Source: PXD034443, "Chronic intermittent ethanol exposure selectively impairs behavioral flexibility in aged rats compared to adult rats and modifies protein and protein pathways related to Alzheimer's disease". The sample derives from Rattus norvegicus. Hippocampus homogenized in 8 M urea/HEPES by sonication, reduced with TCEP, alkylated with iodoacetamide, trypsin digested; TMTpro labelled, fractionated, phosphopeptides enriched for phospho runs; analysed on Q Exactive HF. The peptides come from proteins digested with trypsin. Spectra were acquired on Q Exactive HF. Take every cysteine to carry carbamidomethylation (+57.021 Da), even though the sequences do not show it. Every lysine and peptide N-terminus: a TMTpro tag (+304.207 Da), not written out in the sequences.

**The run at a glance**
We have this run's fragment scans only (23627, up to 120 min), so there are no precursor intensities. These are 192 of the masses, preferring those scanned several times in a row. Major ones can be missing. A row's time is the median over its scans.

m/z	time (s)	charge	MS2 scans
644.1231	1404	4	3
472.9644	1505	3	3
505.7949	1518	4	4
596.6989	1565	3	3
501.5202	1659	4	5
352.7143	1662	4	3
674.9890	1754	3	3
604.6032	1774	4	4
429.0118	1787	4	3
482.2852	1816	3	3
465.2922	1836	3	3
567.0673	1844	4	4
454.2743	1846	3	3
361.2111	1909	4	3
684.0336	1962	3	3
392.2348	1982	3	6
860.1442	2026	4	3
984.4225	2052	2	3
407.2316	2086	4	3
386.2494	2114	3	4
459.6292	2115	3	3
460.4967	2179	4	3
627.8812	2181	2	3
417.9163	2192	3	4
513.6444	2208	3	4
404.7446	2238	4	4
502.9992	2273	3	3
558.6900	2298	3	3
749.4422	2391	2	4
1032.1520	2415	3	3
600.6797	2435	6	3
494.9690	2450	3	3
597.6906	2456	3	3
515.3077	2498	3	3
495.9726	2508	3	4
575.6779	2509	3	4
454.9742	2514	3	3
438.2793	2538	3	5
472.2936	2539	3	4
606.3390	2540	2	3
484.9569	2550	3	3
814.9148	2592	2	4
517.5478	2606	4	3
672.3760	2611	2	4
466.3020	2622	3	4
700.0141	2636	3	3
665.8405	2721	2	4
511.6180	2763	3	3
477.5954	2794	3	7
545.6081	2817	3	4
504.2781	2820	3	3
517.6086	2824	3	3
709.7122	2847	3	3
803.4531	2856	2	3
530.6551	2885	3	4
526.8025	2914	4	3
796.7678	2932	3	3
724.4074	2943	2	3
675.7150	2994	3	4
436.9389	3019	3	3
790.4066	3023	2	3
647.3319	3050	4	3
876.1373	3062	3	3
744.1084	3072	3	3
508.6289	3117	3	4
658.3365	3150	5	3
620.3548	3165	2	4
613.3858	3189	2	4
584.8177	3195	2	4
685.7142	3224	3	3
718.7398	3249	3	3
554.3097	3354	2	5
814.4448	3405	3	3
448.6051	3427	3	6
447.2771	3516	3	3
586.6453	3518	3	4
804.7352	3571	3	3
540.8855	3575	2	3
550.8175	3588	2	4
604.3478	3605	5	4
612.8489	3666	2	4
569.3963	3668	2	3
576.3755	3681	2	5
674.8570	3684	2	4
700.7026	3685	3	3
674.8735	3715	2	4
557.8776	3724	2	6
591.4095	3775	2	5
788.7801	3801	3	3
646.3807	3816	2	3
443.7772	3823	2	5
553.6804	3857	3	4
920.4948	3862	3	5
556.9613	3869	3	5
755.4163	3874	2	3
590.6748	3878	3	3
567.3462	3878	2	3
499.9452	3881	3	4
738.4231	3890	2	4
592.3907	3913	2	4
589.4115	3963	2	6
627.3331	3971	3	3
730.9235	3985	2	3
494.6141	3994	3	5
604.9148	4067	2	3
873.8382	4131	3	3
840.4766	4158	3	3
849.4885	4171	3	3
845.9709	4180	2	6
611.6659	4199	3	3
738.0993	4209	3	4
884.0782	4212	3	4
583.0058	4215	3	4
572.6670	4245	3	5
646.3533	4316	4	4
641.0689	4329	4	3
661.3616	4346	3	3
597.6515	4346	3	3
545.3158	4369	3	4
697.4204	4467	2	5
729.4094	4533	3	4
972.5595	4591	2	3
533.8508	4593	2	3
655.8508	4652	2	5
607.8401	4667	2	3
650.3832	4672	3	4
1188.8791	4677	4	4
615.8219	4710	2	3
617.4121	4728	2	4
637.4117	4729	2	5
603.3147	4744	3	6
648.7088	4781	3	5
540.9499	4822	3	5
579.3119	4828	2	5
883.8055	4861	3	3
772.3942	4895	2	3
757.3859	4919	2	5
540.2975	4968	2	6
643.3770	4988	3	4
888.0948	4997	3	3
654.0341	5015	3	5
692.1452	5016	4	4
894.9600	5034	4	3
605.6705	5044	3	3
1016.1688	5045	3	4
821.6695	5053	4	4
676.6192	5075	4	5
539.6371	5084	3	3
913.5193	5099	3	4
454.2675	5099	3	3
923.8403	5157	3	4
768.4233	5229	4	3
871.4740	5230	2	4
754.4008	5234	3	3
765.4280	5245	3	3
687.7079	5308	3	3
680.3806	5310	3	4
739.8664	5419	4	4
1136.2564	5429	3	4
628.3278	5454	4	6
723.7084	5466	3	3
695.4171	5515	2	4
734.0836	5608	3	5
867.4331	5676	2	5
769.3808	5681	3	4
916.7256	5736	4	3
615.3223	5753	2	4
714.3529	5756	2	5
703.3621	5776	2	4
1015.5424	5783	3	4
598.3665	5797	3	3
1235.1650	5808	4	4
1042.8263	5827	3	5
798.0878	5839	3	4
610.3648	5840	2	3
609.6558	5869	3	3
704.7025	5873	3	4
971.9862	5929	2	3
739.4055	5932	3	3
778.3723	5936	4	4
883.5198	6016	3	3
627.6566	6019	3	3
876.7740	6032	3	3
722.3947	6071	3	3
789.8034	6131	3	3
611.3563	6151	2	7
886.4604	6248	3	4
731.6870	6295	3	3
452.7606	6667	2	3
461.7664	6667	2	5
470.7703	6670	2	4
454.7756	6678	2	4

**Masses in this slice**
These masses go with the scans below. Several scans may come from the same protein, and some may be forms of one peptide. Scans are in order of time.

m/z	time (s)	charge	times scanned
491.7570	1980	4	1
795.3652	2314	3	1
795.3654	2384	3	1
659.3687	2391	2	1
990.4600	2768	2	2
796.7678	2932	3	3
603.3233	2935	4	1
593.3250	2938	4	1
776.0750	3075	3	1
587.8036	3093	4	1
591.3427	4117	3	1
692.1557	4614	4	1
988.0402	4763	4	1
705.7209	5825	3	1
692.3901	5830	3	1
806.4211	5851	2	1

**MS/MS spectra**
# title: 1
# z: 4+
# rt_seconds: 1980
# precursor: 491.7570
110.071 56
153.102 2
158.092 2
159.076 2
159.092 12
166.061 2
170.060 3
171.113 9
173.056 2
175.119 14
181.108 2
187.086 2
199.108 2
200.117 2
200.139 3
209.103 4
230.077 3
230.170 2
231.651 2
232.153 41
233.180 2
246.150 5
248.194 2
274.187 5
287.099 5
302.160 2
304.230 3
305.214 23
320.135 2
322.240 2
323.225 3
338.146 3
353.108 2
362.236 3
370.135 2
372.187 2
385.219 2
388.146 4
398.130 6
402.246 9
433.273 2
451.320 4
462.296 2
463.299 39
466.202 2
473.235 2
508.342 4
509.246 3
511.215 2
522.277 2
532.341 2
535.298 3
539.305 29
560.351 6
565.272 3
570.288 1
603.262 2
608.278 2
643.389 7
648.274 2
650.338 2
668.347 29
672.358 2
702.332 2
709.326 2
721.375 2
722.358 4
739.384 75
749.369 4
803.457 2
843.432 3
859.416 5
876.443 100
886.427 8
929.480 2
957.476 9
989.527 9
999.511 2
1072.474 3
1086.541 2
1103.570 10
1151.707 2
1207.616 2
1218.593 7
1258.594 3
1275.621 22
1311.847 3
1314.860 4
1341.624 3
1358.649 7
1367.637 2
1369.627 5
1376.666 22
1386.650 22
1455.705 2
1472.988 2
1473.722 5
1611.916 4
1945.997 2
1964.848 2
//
Identified fragments:
y7	876.443
y6	739.384
imm(H)	110.071
a1	463.299
y4	539.305
y5	668.347
tag ion	305.214
y12	1376.666
y11	1275.621
y1	175.119
imm(W)	159.092
y9	1103.570
y8	989.527
b6-H2O	957.476
int. PT-CO	171.113
y3	402.246
y10	1218.593
y12-H2O	1358.649
a2	560.351
y13	1473.722
int. GDN	287.099
y2	274.187
y7-NH3	859.416
int. TGDN	388.146
int. HA	209.103
y6-NH3	722.358
b5-H2O	843.432
int. HAE	338.146
y11-NH3	1258.594
int. DN	230.077
int. PT	199.108
y4-NH3	522.277
y5-H2O	650.338
y13-H2O	1455.705
y9-NH3	1086.541
int. GD	173.056
int. AEHQ	466.202
int. HA-CO	181.108
b8-H2O	1207.616
y1-NH3	158.092
int. HAE-H2O	320.135
y3-NH3	385.219
y6-H2O	721.375
int. TG	159.076
Best hit: WPTGDNIHAEHQVR (0.99)

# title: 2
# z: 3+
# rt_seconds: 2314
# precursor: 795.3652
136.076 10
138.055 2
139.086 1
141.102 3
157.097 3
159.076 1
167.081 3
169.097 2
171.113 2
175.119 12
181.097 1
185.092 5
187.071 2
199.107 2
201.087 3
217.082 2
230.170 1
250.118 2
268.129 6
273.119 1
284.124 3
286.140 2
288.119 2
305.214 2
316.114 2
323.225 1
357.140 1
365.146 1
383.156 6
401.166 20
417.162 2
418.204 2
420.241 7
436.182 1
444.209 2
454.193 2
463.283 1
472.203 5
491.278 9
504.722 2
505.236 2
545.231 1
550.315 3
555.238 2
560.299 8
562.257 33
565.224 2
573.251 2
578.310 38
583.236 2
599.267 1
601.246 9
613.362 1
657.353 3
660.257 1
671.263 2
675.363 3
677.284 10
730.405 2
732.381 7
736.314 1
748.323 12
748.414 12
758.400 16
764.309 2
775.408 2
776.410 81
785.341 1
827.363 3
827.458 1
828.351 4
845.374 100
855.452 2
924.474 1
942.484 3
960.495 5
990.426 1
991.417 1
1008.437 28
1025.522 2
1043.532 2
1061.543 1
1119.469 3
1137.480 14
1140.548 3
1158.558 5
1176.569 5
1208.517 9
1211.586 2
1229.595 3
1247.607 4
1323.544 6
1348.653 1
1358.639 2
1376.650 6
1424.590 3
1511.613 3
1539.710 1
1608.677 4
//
Identified fragments:
y9	845.374
b5	776.410
b3	578.310
y6	562.257
y10	1008.437
int. PSTD	401.166
b5-H2O	758.400
y11	1137.480
y8	748.323
y1	175.119
a5	748.414
y7	677.284
imm(Y)	136.076
y12	1208.517
int. PSTDAE	601.246
b2	491.278
b3-H2O	560.299
b1	420.241
b11	1376.650
y13	1323.544
int. SPT-H2O	268.129
int. PSTDA	472.203
b7	960.495
b9	1176.569
b9-H2O	1158.558
int. SP	185.092
y16	1608.677
b10	1247.607
y9-NH3	828.351
a3	550.315
b7-H2O	942.484
b10-H2O	1229.595
int. SP-H2O	167.081
y9-H2O	827.363
int. PA-CO	141.102
int. SP-CO	157.097
y11-H2O	1119.469
y14	1424.590
b4-H2O	657.353
int. PAN[Deamidated]	284.124
y15	1511.613
int. AE	201.087
b4	675.363
y4	418.204
b8-H2O	1043.532
int. PA	169.097
int. TDA	288.119
int. TD	217.082
int. PT-CO	171.113
int. TDAE	417.162
tag ion	305.214
y5	505.236
int. PT	199.107
b11-H2O	1358.639
y10(2+)	504.722
int. SPT	286.140
int. DAE	316.114
int. DA	187.071
b6-H2O	855.452
b8	1061.543
y10-NH3	991.417
y3(2+)	181.097
int. AS	159.076
y10-H2O	990.426
int. PTPSTD	599.267
y7-NH3	660.257
y2-NH3	273.119
y6-NH3	545.231
b12	1539.710
a2	463.283
a11	1348.653
Best hit: DASPTPSTDAEYPAN[Deamidated]GSGADR (0.99)

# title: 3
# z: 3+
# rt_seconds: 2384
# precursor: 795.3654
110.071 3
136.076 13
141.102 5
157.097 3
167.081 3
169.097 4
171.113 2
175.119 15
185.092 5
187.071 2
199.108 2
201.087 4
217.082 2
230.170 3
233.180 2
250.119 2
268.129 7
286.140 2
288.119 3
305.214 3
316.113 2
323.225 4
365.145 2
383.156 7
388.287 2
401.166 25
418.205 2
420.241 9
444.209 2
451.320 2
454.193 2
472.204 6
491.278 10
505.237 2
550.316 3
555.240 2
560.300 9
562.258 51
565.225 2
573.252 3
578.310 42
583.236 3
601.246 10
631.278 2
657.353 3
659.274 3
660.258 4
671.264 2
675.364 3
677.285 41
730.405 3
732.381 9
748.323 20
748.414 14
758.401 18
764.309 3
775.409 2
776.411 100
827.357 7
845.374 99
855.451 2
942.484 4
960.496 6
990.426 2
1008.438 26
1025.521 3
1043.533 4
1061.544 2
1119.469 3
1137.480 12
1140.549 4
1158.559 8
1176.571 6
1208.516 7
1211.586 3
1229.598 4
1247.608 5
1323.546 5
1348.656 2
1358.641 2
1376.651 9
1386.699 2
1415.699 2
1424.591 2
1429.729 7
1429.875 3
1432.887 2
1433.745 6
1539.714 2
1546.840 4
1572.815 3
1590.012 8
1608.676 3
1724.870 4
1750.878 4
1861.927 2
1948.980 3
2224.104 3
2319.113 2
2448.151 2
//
Same precursor as scan 2. The peaks in common include scan 2's y8, y9, y10, y11, y12, y13, y14 and y16.
Identified fragments:
b5	776.411
y9	845.374
y6	562.258
b3	578.310
y7	677.285
y10	1008.438
int. PSTD	401.166
y8	748.323
b5-H2O	758.401
y1	175.119
a5	748.414
imm(Y)	136.076
y11	1137.480
int. PSTDAE	601.246
b2	491.278
b11	1376.651
b1	420.241
b3-H2O	560.300
b9-H2O	1158.559
y9-H2O	827.357
y12	1208.516
int. SPT-H2O	268.129
int. PSTDA	472.204
b9	1176.571
b7	960.496
int. SP	185.092
int. PA-CO	141.102
b10	1247.608
y13	1323.546
b7-H2O	942.484
b10-H2O	1229.598
y7-NH3	660.258
int. AE	201.087
int. PA	169.097
b8-H2O	1043.533
int. SP-CO	157.097
a3	550.316
y11-H2O	1119.469
int. SP-H2O	167.081
b4-H2O	657.353
tag ion	305.214
b4	675.364
y7-H2O	659.274
y16	1608.676
int. TDA	288.119
y10-H2O	990.426
y14	1424.591
b11-H2O	1358.641
int. DAE	316.113
y5	505.237
int. TD	217.082
b8	1061.544
int. SPT	286.140
int. PT	199.108
y4	418.205
int. PT-CO	171.113
b12	1539.714
int. DA	187.071
b6-H2O	855.451
a11	1348.656
Best hit: DASPTPSTDAEYPAN[Deamidated]GSGADR (0.99)

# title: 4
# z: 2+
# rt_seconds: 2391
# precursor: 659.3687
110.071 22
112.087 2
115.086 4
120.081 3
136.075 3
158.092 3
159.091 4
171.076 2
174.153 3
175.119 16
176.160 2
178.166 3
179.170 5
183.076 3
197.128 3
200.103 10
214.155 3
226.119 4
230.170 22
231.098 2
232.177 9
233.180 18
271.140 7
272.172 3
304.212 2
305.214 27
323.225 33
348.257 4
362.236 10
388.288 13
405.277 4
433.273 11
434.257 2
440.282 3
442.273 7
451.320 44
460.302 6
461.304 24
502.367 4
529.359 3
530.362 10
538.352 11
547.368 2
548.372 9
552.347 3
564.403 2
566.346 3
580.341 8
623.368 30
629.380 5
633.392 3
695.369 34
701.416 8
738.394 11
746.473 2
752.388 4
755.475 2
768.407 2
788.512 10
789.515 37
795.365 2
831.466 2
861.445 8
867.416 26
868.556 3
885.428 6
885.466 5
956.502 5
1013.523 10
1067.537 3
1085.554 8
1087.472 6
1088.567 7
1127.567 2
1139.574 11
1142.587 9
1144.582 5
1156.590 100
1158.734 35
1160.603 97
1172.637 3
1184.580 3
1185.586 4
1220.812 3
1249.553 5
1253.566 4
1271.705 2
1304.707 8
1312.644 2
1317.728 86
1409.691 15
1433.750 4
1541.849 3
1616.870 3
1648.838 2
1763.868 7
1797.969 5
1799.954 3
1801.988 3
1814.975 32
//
Identified fragments:
precursor	1317.728
y1	451.320
b4	695.369
y3	623.368
tag ion	305.214
b6	867.416
b2	433.273
y4	738.394
b1	362.236
b3	580.341
y5	885.466
y6	956.502
b5	752.388
a2	405.277
imm(F)	120.081
a3	552.347
y2	566.346
Best hit: GAFDGDK (0.99)

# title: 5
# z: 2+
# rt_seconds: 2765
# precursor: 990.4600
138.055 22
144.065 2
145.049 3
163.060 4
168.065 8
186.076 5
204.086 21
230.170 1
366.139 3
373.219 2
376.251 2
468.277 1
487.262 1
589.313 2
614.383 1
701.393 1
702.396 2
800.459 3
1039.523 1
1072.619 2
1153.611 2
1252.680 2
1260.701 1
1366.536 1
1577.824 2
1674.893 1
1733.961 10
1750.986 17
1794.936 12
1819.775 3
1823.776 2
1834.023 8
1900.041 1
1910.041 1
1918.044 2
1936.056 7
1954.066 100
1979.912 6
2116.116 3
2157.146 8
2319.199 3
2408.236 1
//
Identified fragments:
precursor	1979.912
y4	800.459
b8	1366.536
y2	614.383
b1	468.277
Best hit: YYCNCDADYK (0.90)

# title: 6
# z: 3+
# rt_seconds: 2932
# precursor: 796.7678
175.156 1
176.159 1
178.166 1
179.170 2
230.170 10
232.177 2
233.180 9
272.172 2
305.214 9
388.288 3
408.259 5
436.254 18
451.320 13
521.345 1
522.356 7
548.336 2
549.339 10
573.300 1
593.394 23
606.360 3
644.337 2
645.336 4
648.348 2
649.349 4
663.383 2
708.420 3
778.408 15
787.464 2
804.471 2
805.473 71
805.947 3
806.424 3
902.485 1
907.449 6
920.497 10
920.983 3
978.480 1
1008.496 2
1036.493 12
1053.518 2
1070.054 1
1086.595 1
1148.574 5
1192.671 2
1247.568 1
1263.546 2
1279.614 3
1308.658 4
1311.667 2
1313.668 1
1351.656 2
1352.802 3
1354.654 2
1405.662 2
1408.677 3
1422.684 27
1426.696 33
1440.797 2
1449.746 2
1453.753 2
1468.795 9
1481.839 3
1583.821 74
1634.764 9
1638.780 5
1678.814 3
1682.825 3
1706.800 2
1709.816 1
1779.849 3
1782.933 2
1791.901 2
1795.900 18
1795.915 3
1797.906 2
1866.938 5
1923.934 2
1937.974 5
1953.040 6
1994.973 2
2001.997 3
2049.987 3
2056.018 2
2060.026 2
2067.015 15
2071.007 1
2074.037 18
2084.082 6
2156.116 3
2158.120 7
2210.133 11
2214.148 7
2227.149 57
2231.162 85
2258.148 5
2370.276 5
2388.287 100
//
Identified fragments:
precursor	2388.287
b9	1583.821
y5	805.473
y3	593.394
b11	1795.900
b1	436.254
b5	778.408
y1	451.320
b7	1036.493
y6	920.497
b2	549.339
b8	1468.795
tag ion	305.214
y2	522.356
y13	1953.040
b6	907.449
b13	1937.974
b12	1866.938
a1	408.259
y9(2+)	805.947
b3	606.360
y4	708.420
y7	1352.802
y8	1481.839
int. DEEK	806.424
y11	1782.933
a8	1440.797
a7	1008.496
y5-H2O	787.464
b4	663.383
y6-H2O	902.485
a2	521.345
Best hit: MLGGDEEKDPDAAK (0.99)

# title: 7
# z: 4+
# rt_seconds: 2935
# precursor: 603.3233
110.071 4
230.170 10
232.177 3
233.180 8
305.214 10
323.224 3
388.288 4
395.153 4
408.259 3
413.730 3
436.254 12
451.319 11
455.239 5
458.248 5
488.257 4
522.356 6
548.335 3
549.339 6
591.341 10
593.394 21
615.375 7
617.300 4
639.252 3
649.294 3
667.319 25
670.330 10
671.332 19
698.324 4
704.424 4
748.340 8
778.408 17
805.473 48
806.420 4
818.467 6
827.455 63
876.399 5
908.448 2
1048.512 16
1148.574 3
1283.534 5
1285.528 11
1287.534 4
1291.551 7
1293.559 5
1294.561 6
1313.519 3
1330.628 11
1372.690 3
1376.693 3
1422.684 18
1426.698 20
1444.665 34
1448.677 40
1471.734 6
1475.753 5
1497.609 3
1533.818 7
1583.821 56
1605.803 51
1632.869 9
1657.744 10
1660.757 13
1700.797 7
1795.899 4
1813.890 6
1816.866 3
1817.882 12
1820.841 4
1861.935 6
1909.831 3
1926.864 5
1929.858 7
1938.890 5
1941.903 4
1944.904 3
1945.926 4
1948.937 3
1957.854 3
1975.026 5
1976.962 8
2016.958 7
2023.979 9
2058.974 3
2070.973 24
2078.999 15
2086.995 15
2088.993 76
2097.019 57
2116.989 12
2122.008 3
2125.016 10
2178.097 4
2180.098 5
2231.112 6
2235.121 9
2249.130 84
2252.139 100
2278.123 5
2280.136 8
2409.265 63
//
Compared with scan 6, this peptide measures about 21.98 Da heavier. Shared peaks include scan 6's b1, b2, b5, y1, y2, y3 and y5. Moved by the same mass: scan 6's b9 to 1605.803, b11 to 1817.882, y13 to 1975.026.
Identified fragments:
b9	1605.803
y5	805.473
y3	593.394
b5	778.408
b1	436.254
b11	1817.882
y1	451.319
tag ion	305.214
y9	1632.869
b2	549.339
y2	522.356
y12	1861.935
y13	1975.026
a1	408.259
Best hit: MLGGDEEKDPDAAK with a sodium ion in place of a proton (+21.982 Da) (unlocalised) (0.90)

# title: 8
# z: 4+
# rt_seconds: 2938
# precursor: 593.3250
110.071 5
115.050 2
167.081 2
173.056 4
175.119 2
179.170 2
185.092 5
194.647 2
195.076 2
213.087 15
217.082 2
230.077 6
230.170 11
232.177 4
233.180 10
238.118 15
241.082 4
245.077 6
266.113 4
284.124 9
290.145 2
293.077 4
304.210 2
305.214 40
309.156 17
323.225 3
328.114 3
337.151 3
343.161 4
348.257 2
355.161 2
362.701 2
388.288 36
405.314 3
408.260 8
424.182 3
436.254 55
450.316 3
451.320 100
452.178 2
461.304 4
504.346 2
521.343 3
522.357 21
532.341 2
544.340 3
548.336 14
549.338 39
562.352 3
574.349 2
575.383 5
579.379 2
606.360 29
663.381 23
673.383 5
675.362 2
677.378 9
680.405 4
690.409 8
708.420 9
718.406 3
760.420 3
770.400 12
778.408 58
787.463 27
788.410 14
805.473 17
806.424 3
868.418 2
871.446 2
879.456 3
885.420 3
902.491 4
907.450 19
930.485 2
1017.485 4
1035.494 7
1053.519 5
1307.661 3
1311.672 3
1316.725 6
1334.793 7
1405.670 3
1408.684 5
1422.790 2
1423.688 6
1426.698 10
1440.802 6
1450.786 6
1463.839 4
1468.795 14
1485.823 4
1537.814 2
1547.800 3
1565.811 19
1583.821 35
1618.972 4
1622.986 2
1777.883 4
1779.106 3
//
Against scan 6, this peptide measures about 18.01 Da lighter. Shared peaks include scan 6's b4, b5, b6, b8, y1, y2, y4 and y5. Shifted by that mass: that scan's b9 to 1565.811, b11 to 1777.883, y6 to 902.491, y7 to 1334.793, y8 to 1463.839.
Identified fragments:
y1	451.320
b5	778.408
b1	436.254
tag ion	305.214
b2	549.338
b3	606.360
y5-H2O	787.463
b4	663.381
y2	522.357
b6	907.450
b9	1565.811
y5	805.473
int. PD	213.087
b8	1468.795
int. EEKD[Dehydrated]	788.410
y4	708.420
int. PDA	284.124
y4-H2O	690.409
a1	408.260
y7	1334.793
int. GGD	230.077
a8	1440.802
int. DE	245.077
b8-H2O	1450.786
int. PD-CO	185.092
y3-H2O	575.383
b11	1777.883
y8	1463.839
int. LGGD	343.161
y6	902.491
int. GD	173.056
b9-H2O	1547.800
a6	879.456
int. EK	562.352
int. DEEK	806.424
a2	521.343
int. EK-H2O	544.340
int. D[Dehydrated]P	195.076
y2-H2O	504.346
a9	1537.814
int. GG	115.050
int. D[Dehydrated]P-CO	167.081
int. PDAA	355.161
int. DE-CO	217.082
Best hit: MLGGDEEKD[Dehydrated]PDAAK (0.80); else MLGGDEE[Dehydrated]KDPDAAK (0.05)
Too few site-determining ions to place the modification firmly.

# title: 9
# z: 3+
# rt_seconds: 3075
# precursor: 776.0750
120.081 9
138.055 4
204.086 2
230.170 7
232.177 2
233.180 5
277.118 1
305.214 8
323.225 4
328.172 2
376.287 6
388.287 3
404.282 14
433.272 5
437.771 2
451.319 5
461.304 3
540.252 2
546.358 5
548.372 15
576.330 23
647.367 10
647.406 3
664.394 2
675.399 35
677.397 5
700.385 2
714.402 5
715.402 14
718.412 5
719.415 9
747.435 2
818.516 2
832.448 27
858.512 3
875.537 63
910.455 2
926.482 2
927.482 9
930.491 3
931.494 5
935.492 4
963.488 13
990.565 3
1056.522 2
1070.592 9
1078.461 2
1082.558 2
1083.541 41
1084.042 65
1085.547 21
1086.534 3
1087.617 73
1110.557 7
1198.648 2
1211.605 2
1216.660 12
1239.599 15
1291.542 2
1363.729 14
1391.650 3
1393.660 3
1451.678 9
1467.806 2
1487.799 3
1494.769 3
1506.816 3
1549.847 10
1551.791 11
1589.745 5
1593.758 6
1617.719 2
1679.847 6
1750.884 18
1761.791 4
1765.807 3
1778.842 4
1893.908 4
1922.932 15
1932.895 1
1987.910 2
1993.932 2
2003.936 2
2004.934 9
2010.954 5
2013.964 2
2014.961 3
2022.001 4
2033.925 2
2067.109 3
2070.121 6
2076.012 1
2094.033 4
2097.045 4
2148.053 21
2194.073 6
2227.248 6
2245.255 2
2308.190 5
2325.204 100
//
Identified fragments:
y8	1087.617
y6	875.537
b6	832.448
b3	576.330
y14	1750.884
y16	1922.932
y2	548.372
b9	1239.599
b1	404.282
y10	1363.729
b7	963.488
y9	1216.660
y12	1551.791
b4	647.367
b11	1451.678
imm(F)	120.081
y8-NH3	1070.592
tag ion	305.214
b8	1110.557
y13	1679.847
a1	376.287
y1	451.319
b15	1778.842
a7	935.492
y7	990.565
y11	1494.769
y6-NH3	858.512
b2	461.304
a9	1211.605
int. PDGGGR	540.252
int. GGGR	328.172
a8	1082.558
y9-H2O	1198.648
y5	818.516
int. FE	277.118
Best hit: VGDAQGMFEPDGGGRPK (0.99)

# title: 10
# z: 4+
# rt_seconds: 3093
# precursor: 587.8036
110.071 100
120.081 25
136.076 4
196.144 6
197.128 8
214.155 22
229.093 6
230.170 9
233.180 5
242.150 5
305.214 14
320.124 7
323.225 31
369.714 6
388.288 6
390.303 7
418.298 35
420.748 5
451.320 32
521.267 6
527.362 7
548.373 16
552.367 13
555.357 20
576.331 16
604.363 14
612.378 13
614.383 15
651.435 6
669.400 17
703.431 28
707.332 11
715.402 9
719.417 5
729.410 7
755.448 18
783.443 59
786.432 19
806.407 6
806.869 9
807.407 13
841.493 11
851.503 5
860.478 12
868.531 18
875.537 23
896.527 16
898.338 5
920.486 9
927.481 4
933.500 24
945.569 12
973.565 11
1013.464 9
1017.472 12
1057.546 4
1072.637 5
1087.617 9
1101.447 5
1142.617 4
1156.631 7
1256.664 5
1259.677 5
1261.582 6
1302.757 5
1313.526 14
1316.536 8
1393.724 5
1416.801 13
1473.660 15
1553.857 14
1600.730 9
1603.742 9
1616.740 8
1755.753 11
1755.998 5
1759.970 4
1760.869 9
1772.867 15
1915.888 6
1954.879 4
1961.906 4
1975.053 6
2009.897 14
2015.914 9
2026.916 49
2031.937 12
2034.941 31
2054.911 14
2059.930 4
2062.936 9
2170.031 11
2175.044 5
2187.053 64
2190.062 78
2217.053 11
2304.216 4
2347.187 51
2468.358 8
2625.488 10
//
Identified fragments:
y1	451.320
imm(F)	120.081
y6	875.537
b3	576.331
y2	548.373
y14	1772.867
b11	1473.660
tag ion	305.214
y8	1087.617
b9	1261.582
Best hit: VGDAQGMFEPDGGGRPK, carrying a sodium ion in place of a proton (+21.982 Da) at an undetermined site (0.40)

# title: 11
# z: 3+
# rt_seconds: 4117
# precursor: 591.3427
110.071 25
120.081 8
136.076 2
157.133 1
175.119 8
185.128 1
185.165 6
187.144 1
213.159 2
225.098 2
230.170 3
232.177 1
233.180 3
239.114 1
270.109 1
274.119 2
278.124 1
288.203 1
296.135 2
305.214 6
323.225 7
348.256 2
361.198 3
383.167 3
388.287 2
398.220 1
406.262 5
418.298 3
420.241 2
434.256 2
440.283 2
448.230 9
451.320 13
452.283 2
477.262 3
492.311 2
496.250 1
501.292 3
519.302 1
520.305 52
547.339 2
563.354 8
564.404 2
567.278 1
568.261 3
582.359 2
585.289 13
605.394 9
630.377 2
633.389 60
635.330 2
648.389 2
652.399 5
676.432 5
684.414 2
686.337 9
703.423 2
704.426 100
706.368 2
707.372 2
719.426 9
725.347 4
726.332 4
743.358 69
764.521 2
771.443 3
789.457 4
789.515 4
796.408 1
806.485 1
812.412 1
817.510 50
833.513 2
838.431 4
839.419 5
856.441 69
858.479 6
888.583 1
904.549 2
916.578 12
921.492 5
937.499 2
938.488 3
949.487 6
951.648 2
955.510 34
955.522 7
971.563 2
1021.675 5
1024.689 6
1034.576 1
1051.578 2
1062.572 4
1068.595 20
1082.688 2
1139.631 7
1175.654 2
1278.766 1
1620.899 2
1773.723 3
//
Identified fragments:
b4	704.426
y6	743.358
y7	856.441
b3	633.389
b2	520.305
b5	817.510
y8	955.510
imm(H)	110.071
y9	1068.595
y4	585.289
b6	916.578
y5	686.337
a3	605.394
y3	448.230
y1	175.119
y10	1139.631
tag ion	305.214
int. LV-CO	185.165
y7-NH3	839.419
b1	406.262
a4	676.432
y6-NH3	726.332
y6-H2O	725.347
a5	789.515
y7-H2O	838.431
y4-NH3	568.261
y2	361.198
y8-NH3	938.488
int. GTHS	383.167
int. GTH	296.135
int. LV	213.159
int. HS	225.098
y8-H2O	937.499
a2	492.311
int. SW	274.119
int. LA-CO	157.133
int. LA	185.128
int. TH	239.114
y4-H2O	567.278
a6	888.583
int. GTH-H2O	278.124
Best hit: TNLALVIGTHSWR (0.99)

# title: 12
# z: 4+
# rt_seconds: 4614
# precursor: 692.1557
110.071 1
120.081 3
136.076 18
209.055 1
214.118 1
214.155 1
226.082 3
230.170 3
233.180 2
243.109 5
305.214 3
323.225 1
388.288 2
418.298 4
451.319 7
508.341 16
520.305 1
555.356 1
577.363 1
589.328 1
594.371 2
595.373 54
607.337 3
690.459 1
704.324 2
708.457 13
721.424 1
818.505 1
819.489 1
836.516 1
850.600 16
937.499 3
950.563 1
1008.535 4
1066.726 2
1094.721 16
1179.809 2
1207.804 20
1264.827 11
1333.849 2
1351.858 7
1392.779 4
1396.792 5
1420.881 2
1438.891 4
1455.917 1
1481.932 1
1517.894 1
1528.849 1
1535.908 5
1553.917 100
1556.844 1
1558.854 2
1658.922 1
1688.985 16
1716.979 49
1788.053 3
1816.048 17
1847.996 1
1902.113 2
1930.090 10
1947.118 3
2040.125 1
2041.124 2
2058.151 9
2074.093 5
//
Identified fragments:
b9	1553.917
y3	595.373
b10	1716.979
b5	1207.804
imm(Y)	136.076
b11	1816.048
b2	850.600
y2	508.341
a10	1688.985
b4	1094.721
y4	708.457
b6	1264.827
b12	1930.090
b13	2058.151
y1	451.319
b7	1351.858
int. NQ	243.109
b9-H2O	1535.908
b8	1438.891
b1	418.298
imm(F)	120.081
a11	1788.053
tag ion	305.214
a4	1066.726
a5	1179.809
b7-H2O	1333.849
b13-NH3	2041.124
b8-H2O	1420.881
y5-NH3	819.489
y6	950.563
y5-H2O	818.505
y5	836.516
int. VN	214.118
y3-H2O	577.363
b13-H2O	2040.125
Best hit: LKPFLGSSDYVNQISGK (0.99)

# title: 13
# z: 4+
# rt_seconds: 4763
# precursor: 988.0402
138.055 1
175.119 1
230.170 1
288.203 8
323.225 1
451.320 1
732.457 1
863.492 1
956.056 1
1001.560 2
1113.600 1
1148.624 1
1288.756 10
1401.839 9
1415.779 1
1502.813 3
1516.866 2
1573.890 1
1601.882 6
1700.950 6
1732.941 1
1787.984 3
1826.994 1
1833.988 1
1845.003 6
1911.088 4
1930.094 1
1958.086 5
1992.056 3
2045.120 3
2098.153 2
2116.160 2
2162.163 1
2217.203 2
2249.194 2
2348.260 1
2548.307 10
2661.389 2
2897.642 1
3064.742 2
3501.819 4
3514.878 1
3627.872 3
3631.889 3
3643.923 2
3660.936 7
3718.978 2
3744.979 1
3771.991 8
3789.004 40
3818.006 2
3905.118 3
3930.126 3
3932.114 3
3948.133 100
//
Identified fragments:
b23	2548.307
y8	1288.756
y9	1401.839
y2	288.203
b16	1845.003
b14	1700.950
b13	1601.882
b17	1958.086
b18	2045.120
b15	1787.984
b12	1502.813
y15	1992.056
y18	2249.194
b24	2661.389
int. PNKIED	1001.560
b20	2217.203
b19	2116.160
y10	1516.866
b19-H2O	2098.153
b30-H2O	3643.923
y1	175.119
y19	2348.260
b11	1415.779
b5	863.492
b16-H2O	1826.994
b8	1148.624
y17	2162.163
a17	1930.094
a13	1573.890
y12	1732.941
y13	1833.988
Best hit: EVSSRPSTPGLSVVSGISATSEDIPNKIEDLR (0.99)

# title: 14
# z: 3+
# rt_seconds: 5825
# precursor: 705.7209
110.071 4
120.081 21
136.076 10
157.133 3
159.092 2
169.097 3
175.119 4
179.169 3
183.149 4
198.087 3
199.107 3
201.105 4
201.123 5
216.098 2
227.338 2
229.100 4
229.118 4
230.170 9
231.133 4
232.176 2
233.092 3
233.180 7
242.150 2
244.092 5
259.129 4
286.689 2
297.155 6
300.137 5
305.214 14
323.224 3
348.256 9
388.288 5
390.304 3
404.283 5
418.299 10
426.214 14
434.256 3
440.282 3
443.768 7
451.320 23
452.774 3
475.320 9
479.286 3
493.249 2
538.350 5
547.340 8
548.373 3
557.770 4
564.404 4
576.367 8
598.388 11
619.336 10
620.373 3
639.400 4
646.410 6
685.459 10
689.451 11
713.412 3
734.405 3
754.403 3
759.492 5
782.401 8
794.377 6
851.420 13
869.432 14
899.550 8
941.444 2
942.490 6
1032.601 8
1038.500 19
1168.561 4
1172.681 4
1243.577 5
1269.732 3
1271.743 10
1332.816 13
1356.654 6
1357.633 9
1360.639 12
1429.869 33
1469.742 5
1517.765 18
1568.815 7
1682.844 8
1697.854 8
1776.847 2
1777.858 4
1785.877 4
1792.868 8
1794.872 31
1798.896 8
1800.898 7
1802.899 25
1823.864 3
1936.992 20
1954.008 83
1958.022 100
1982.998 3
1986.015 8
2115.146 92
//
Identified fragments:
precursor	2115.146
y1	451.320
imm(F)	120.081
b10	1517.765
tag ion	305.214
y2	598.388
imm(Y)	136.076
b1	418.299
b2	547.340
y11	1697.854
y10	1568.815
b3	646.410
y8	1356.654
b4	759.492
y7	1243.577
y9	1469.742
y6(2+)	557.770
a1	390.304
y5(2+)	493.249
Best hit: LEVIIEESYDFK with a sodium ion in place of a proton (+21.982 Da) (unlocalised) (0.90)

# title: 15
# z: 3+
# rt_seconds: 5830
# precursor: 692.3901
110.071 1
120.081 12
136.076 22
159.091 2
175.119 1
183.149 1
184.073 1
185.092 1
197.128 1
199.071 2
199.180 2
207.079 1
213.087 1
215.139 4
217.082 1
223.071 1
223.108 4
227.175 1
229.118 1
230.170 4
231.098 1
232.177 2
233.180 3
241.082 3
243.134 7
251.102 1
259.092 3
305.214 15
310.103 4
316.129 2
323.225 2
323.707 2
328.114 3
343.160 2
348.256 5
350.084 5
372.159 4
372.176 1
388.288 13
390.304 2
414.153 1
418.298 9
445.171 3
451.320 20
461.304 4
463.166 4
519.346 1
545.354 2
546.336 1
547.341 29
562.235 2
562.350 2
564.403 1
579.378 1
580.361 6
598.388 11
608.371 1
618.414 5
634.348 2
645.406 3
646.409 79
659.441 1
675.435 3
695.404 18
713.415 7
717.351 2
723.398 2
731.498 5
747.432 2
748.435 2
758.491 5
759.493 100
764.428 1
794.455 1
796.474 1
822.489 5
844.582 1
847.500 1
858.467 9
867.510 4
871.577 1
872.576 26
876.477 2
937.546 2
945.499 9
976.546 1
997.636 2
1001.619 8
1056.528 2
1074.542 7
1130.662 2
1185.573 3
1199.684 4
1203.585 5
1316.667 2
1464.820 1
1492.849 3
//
Against scan 14, the neutral mass is about 39.99 Da lighter. Shared peaks include scan 14's b1, b2, b3, b4, y1 and y2. Shifted by that mass: that scan's y7 to 1203.585, y8 to 1316.667.
Identified fragments:
b4	759.493
b3	646.409
b2	547.341
b5	872.576
imm(Y)	136.076
y1	451.320
y3-H2O	695.404
tag ion	305.214
imm(F)	120.081
y2	598.388
b1	418.298
y4-H2O	858.467
y5	945.499
b6	1001.619
y3	713.415
y6	1074.542
int. IE	243.134
a4	731.498
a3	618.414
y7	1203.585
b8	1199.684
int. IE-CO	215.139
int. EES[Dehydrated]-H2O	310.103
int. EE	259.092
y7-H2O	1185.573
int. EE-H2O	241.082
int. EES[Dehydrated]	328.114
y6-H2O	1056.528
y4	876.477
b7	1130.662
int. II-CO	199.180
a1	390.304
y8	1316.667
int. ES[Dehydrated]	199.071
int. IEE	372.176
a2	519.346
a5	844.582
int. EE-CO	231.098
int. II	227.175
int. EV	229.118
Best hit: LEVIIEES[Dehydrated]YDFK (0.75); else LEVIIEESYD[Dehydrated]FK (0.10)
Too few site-determining ions to place the modification firmly.

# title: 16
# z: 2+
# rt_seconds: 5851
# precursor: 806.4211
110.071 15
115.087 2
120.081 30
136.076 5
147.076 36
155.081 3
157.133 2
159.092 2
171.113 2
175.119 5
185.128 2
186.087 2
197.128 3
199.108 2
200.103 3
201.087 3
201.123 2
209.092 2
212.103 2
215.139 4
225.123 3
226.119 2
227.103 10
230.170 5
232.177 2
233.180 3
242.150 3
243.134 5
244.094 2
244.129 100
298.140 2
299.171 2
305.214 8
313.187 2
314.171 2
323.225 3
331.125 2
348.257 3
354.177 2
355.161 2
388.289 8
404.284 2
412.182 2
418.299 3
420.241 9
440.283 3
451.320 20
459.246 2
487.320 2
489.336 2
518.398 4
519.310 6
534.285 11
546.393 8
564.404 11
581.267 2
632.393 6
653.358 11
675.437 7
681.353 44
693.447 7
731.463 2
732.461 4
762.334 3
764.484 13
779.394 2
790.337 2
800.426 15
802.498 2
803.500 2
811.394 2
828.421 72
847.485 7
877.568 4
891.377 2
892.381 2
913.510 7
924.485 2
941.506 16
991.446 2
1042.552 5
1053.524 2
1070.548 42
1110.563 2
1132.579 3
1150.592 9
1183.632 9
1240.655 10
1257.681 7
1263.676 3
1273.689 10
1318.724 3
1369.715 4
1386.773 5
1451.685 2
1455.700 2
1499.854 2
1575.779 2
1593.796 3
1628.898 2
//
Identified fragments:
y2	244.129
b4	828.421
b3	681.353
b6	1070.548
y1	147.076
imm(F)	120.081
b5	941.506
a4	800.426
b2	534.285
a3	653.358
y2-NH3	227.103
b8	1240.655
b1	420.241
b7	1183.632
tag ion	305.214
a5	913.510
int. IE	243.134
a6	1042.552
int. IE-CO	215.139
int. IE-H2O	225.123
y3-H2O	354.177
y4-NH3	412.182
int. GQ	186.087
y3-NH3	355.161
b4-NH3	811.394
b6-NH3	1053.524
int. LGQ	299.171
int. LG	171.113
y2-H2O	226.119
b5-NH3	924.485
Best hit: DNFFIELGQPQ (0.99)

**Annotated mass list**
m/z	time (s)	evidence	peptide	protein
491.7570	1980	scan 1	WPTGDNIHAEHQVR	Pum1
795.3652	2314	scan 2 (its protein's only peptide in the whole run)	DASPTPSTDAEYPAN[Deamidated]GSGADR	Nck2 (rests on one peptide)
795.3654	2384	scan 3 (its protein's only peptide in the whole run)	DASPTPSTDAEYPAN[Deamidated]GSGADR	Nck2 (rests on one peptide)
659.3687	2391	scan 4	GAFDGDK	Pum1
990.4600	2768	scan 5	YYCNCDADYK	Cntnap2
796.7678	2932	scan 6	MLGGDEEKDPDAAK	Cplx1
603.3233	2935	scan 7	MLGGDEEKDPDAAK with a sodium ion in place of a proton (+21.982 Da); the site is not settled	Cplx1
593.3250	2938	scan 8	MLGGDEEKD[Dehydrated]PDAAK (site uncertain)	Cplx1
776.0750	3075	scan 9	VGDAQGMFEPDGGGRPK	Slc8a2
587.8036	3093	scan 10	VGDAQGMFEPDGGGRPK, carrying a sodium ion in place of a proton (+21.982 Da) at an undetermined site (only a guess)	Slc8a2, if the peptide is right
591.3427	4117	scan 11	TNLALVIGTHSWR	Slc8a2
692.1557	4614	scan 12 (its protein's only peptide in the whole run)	LKPFLGSSDYVNQISGK	Osbpl8 (rests on one peptide)
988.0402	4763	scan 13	EVSSRPSTPGLSVVSGISATSEDIPNKIEDLR	Gapvd1
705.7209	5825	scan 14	LEVIIEESYDFK with a sodium ion in place of a proton (+21.982 Da); the site is not settled	Slc8a2
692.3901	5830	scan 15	LEVIIEES[Dehydrated]YDFK (site uncertain)	Slc8a2
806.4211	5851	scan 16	DNFFIELGQPQ	Slc8a2

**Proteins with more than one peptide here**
- Scans 1 and 4: 2 peptides of Pumilio homolog 1 (Pum1, A6ISP6). These scans cover residues 110-123 and 259-265 of its 1189 residues.
- Scans 9, 11, 14, 15 and 16: 4 peptides of Sodium/calcium exchanger 2 (Slc8a2, P48768). These scans cover residues 487-503, 605-615, 659-670 and 680-692 of its 921 residues. Scan 10 may belong here too.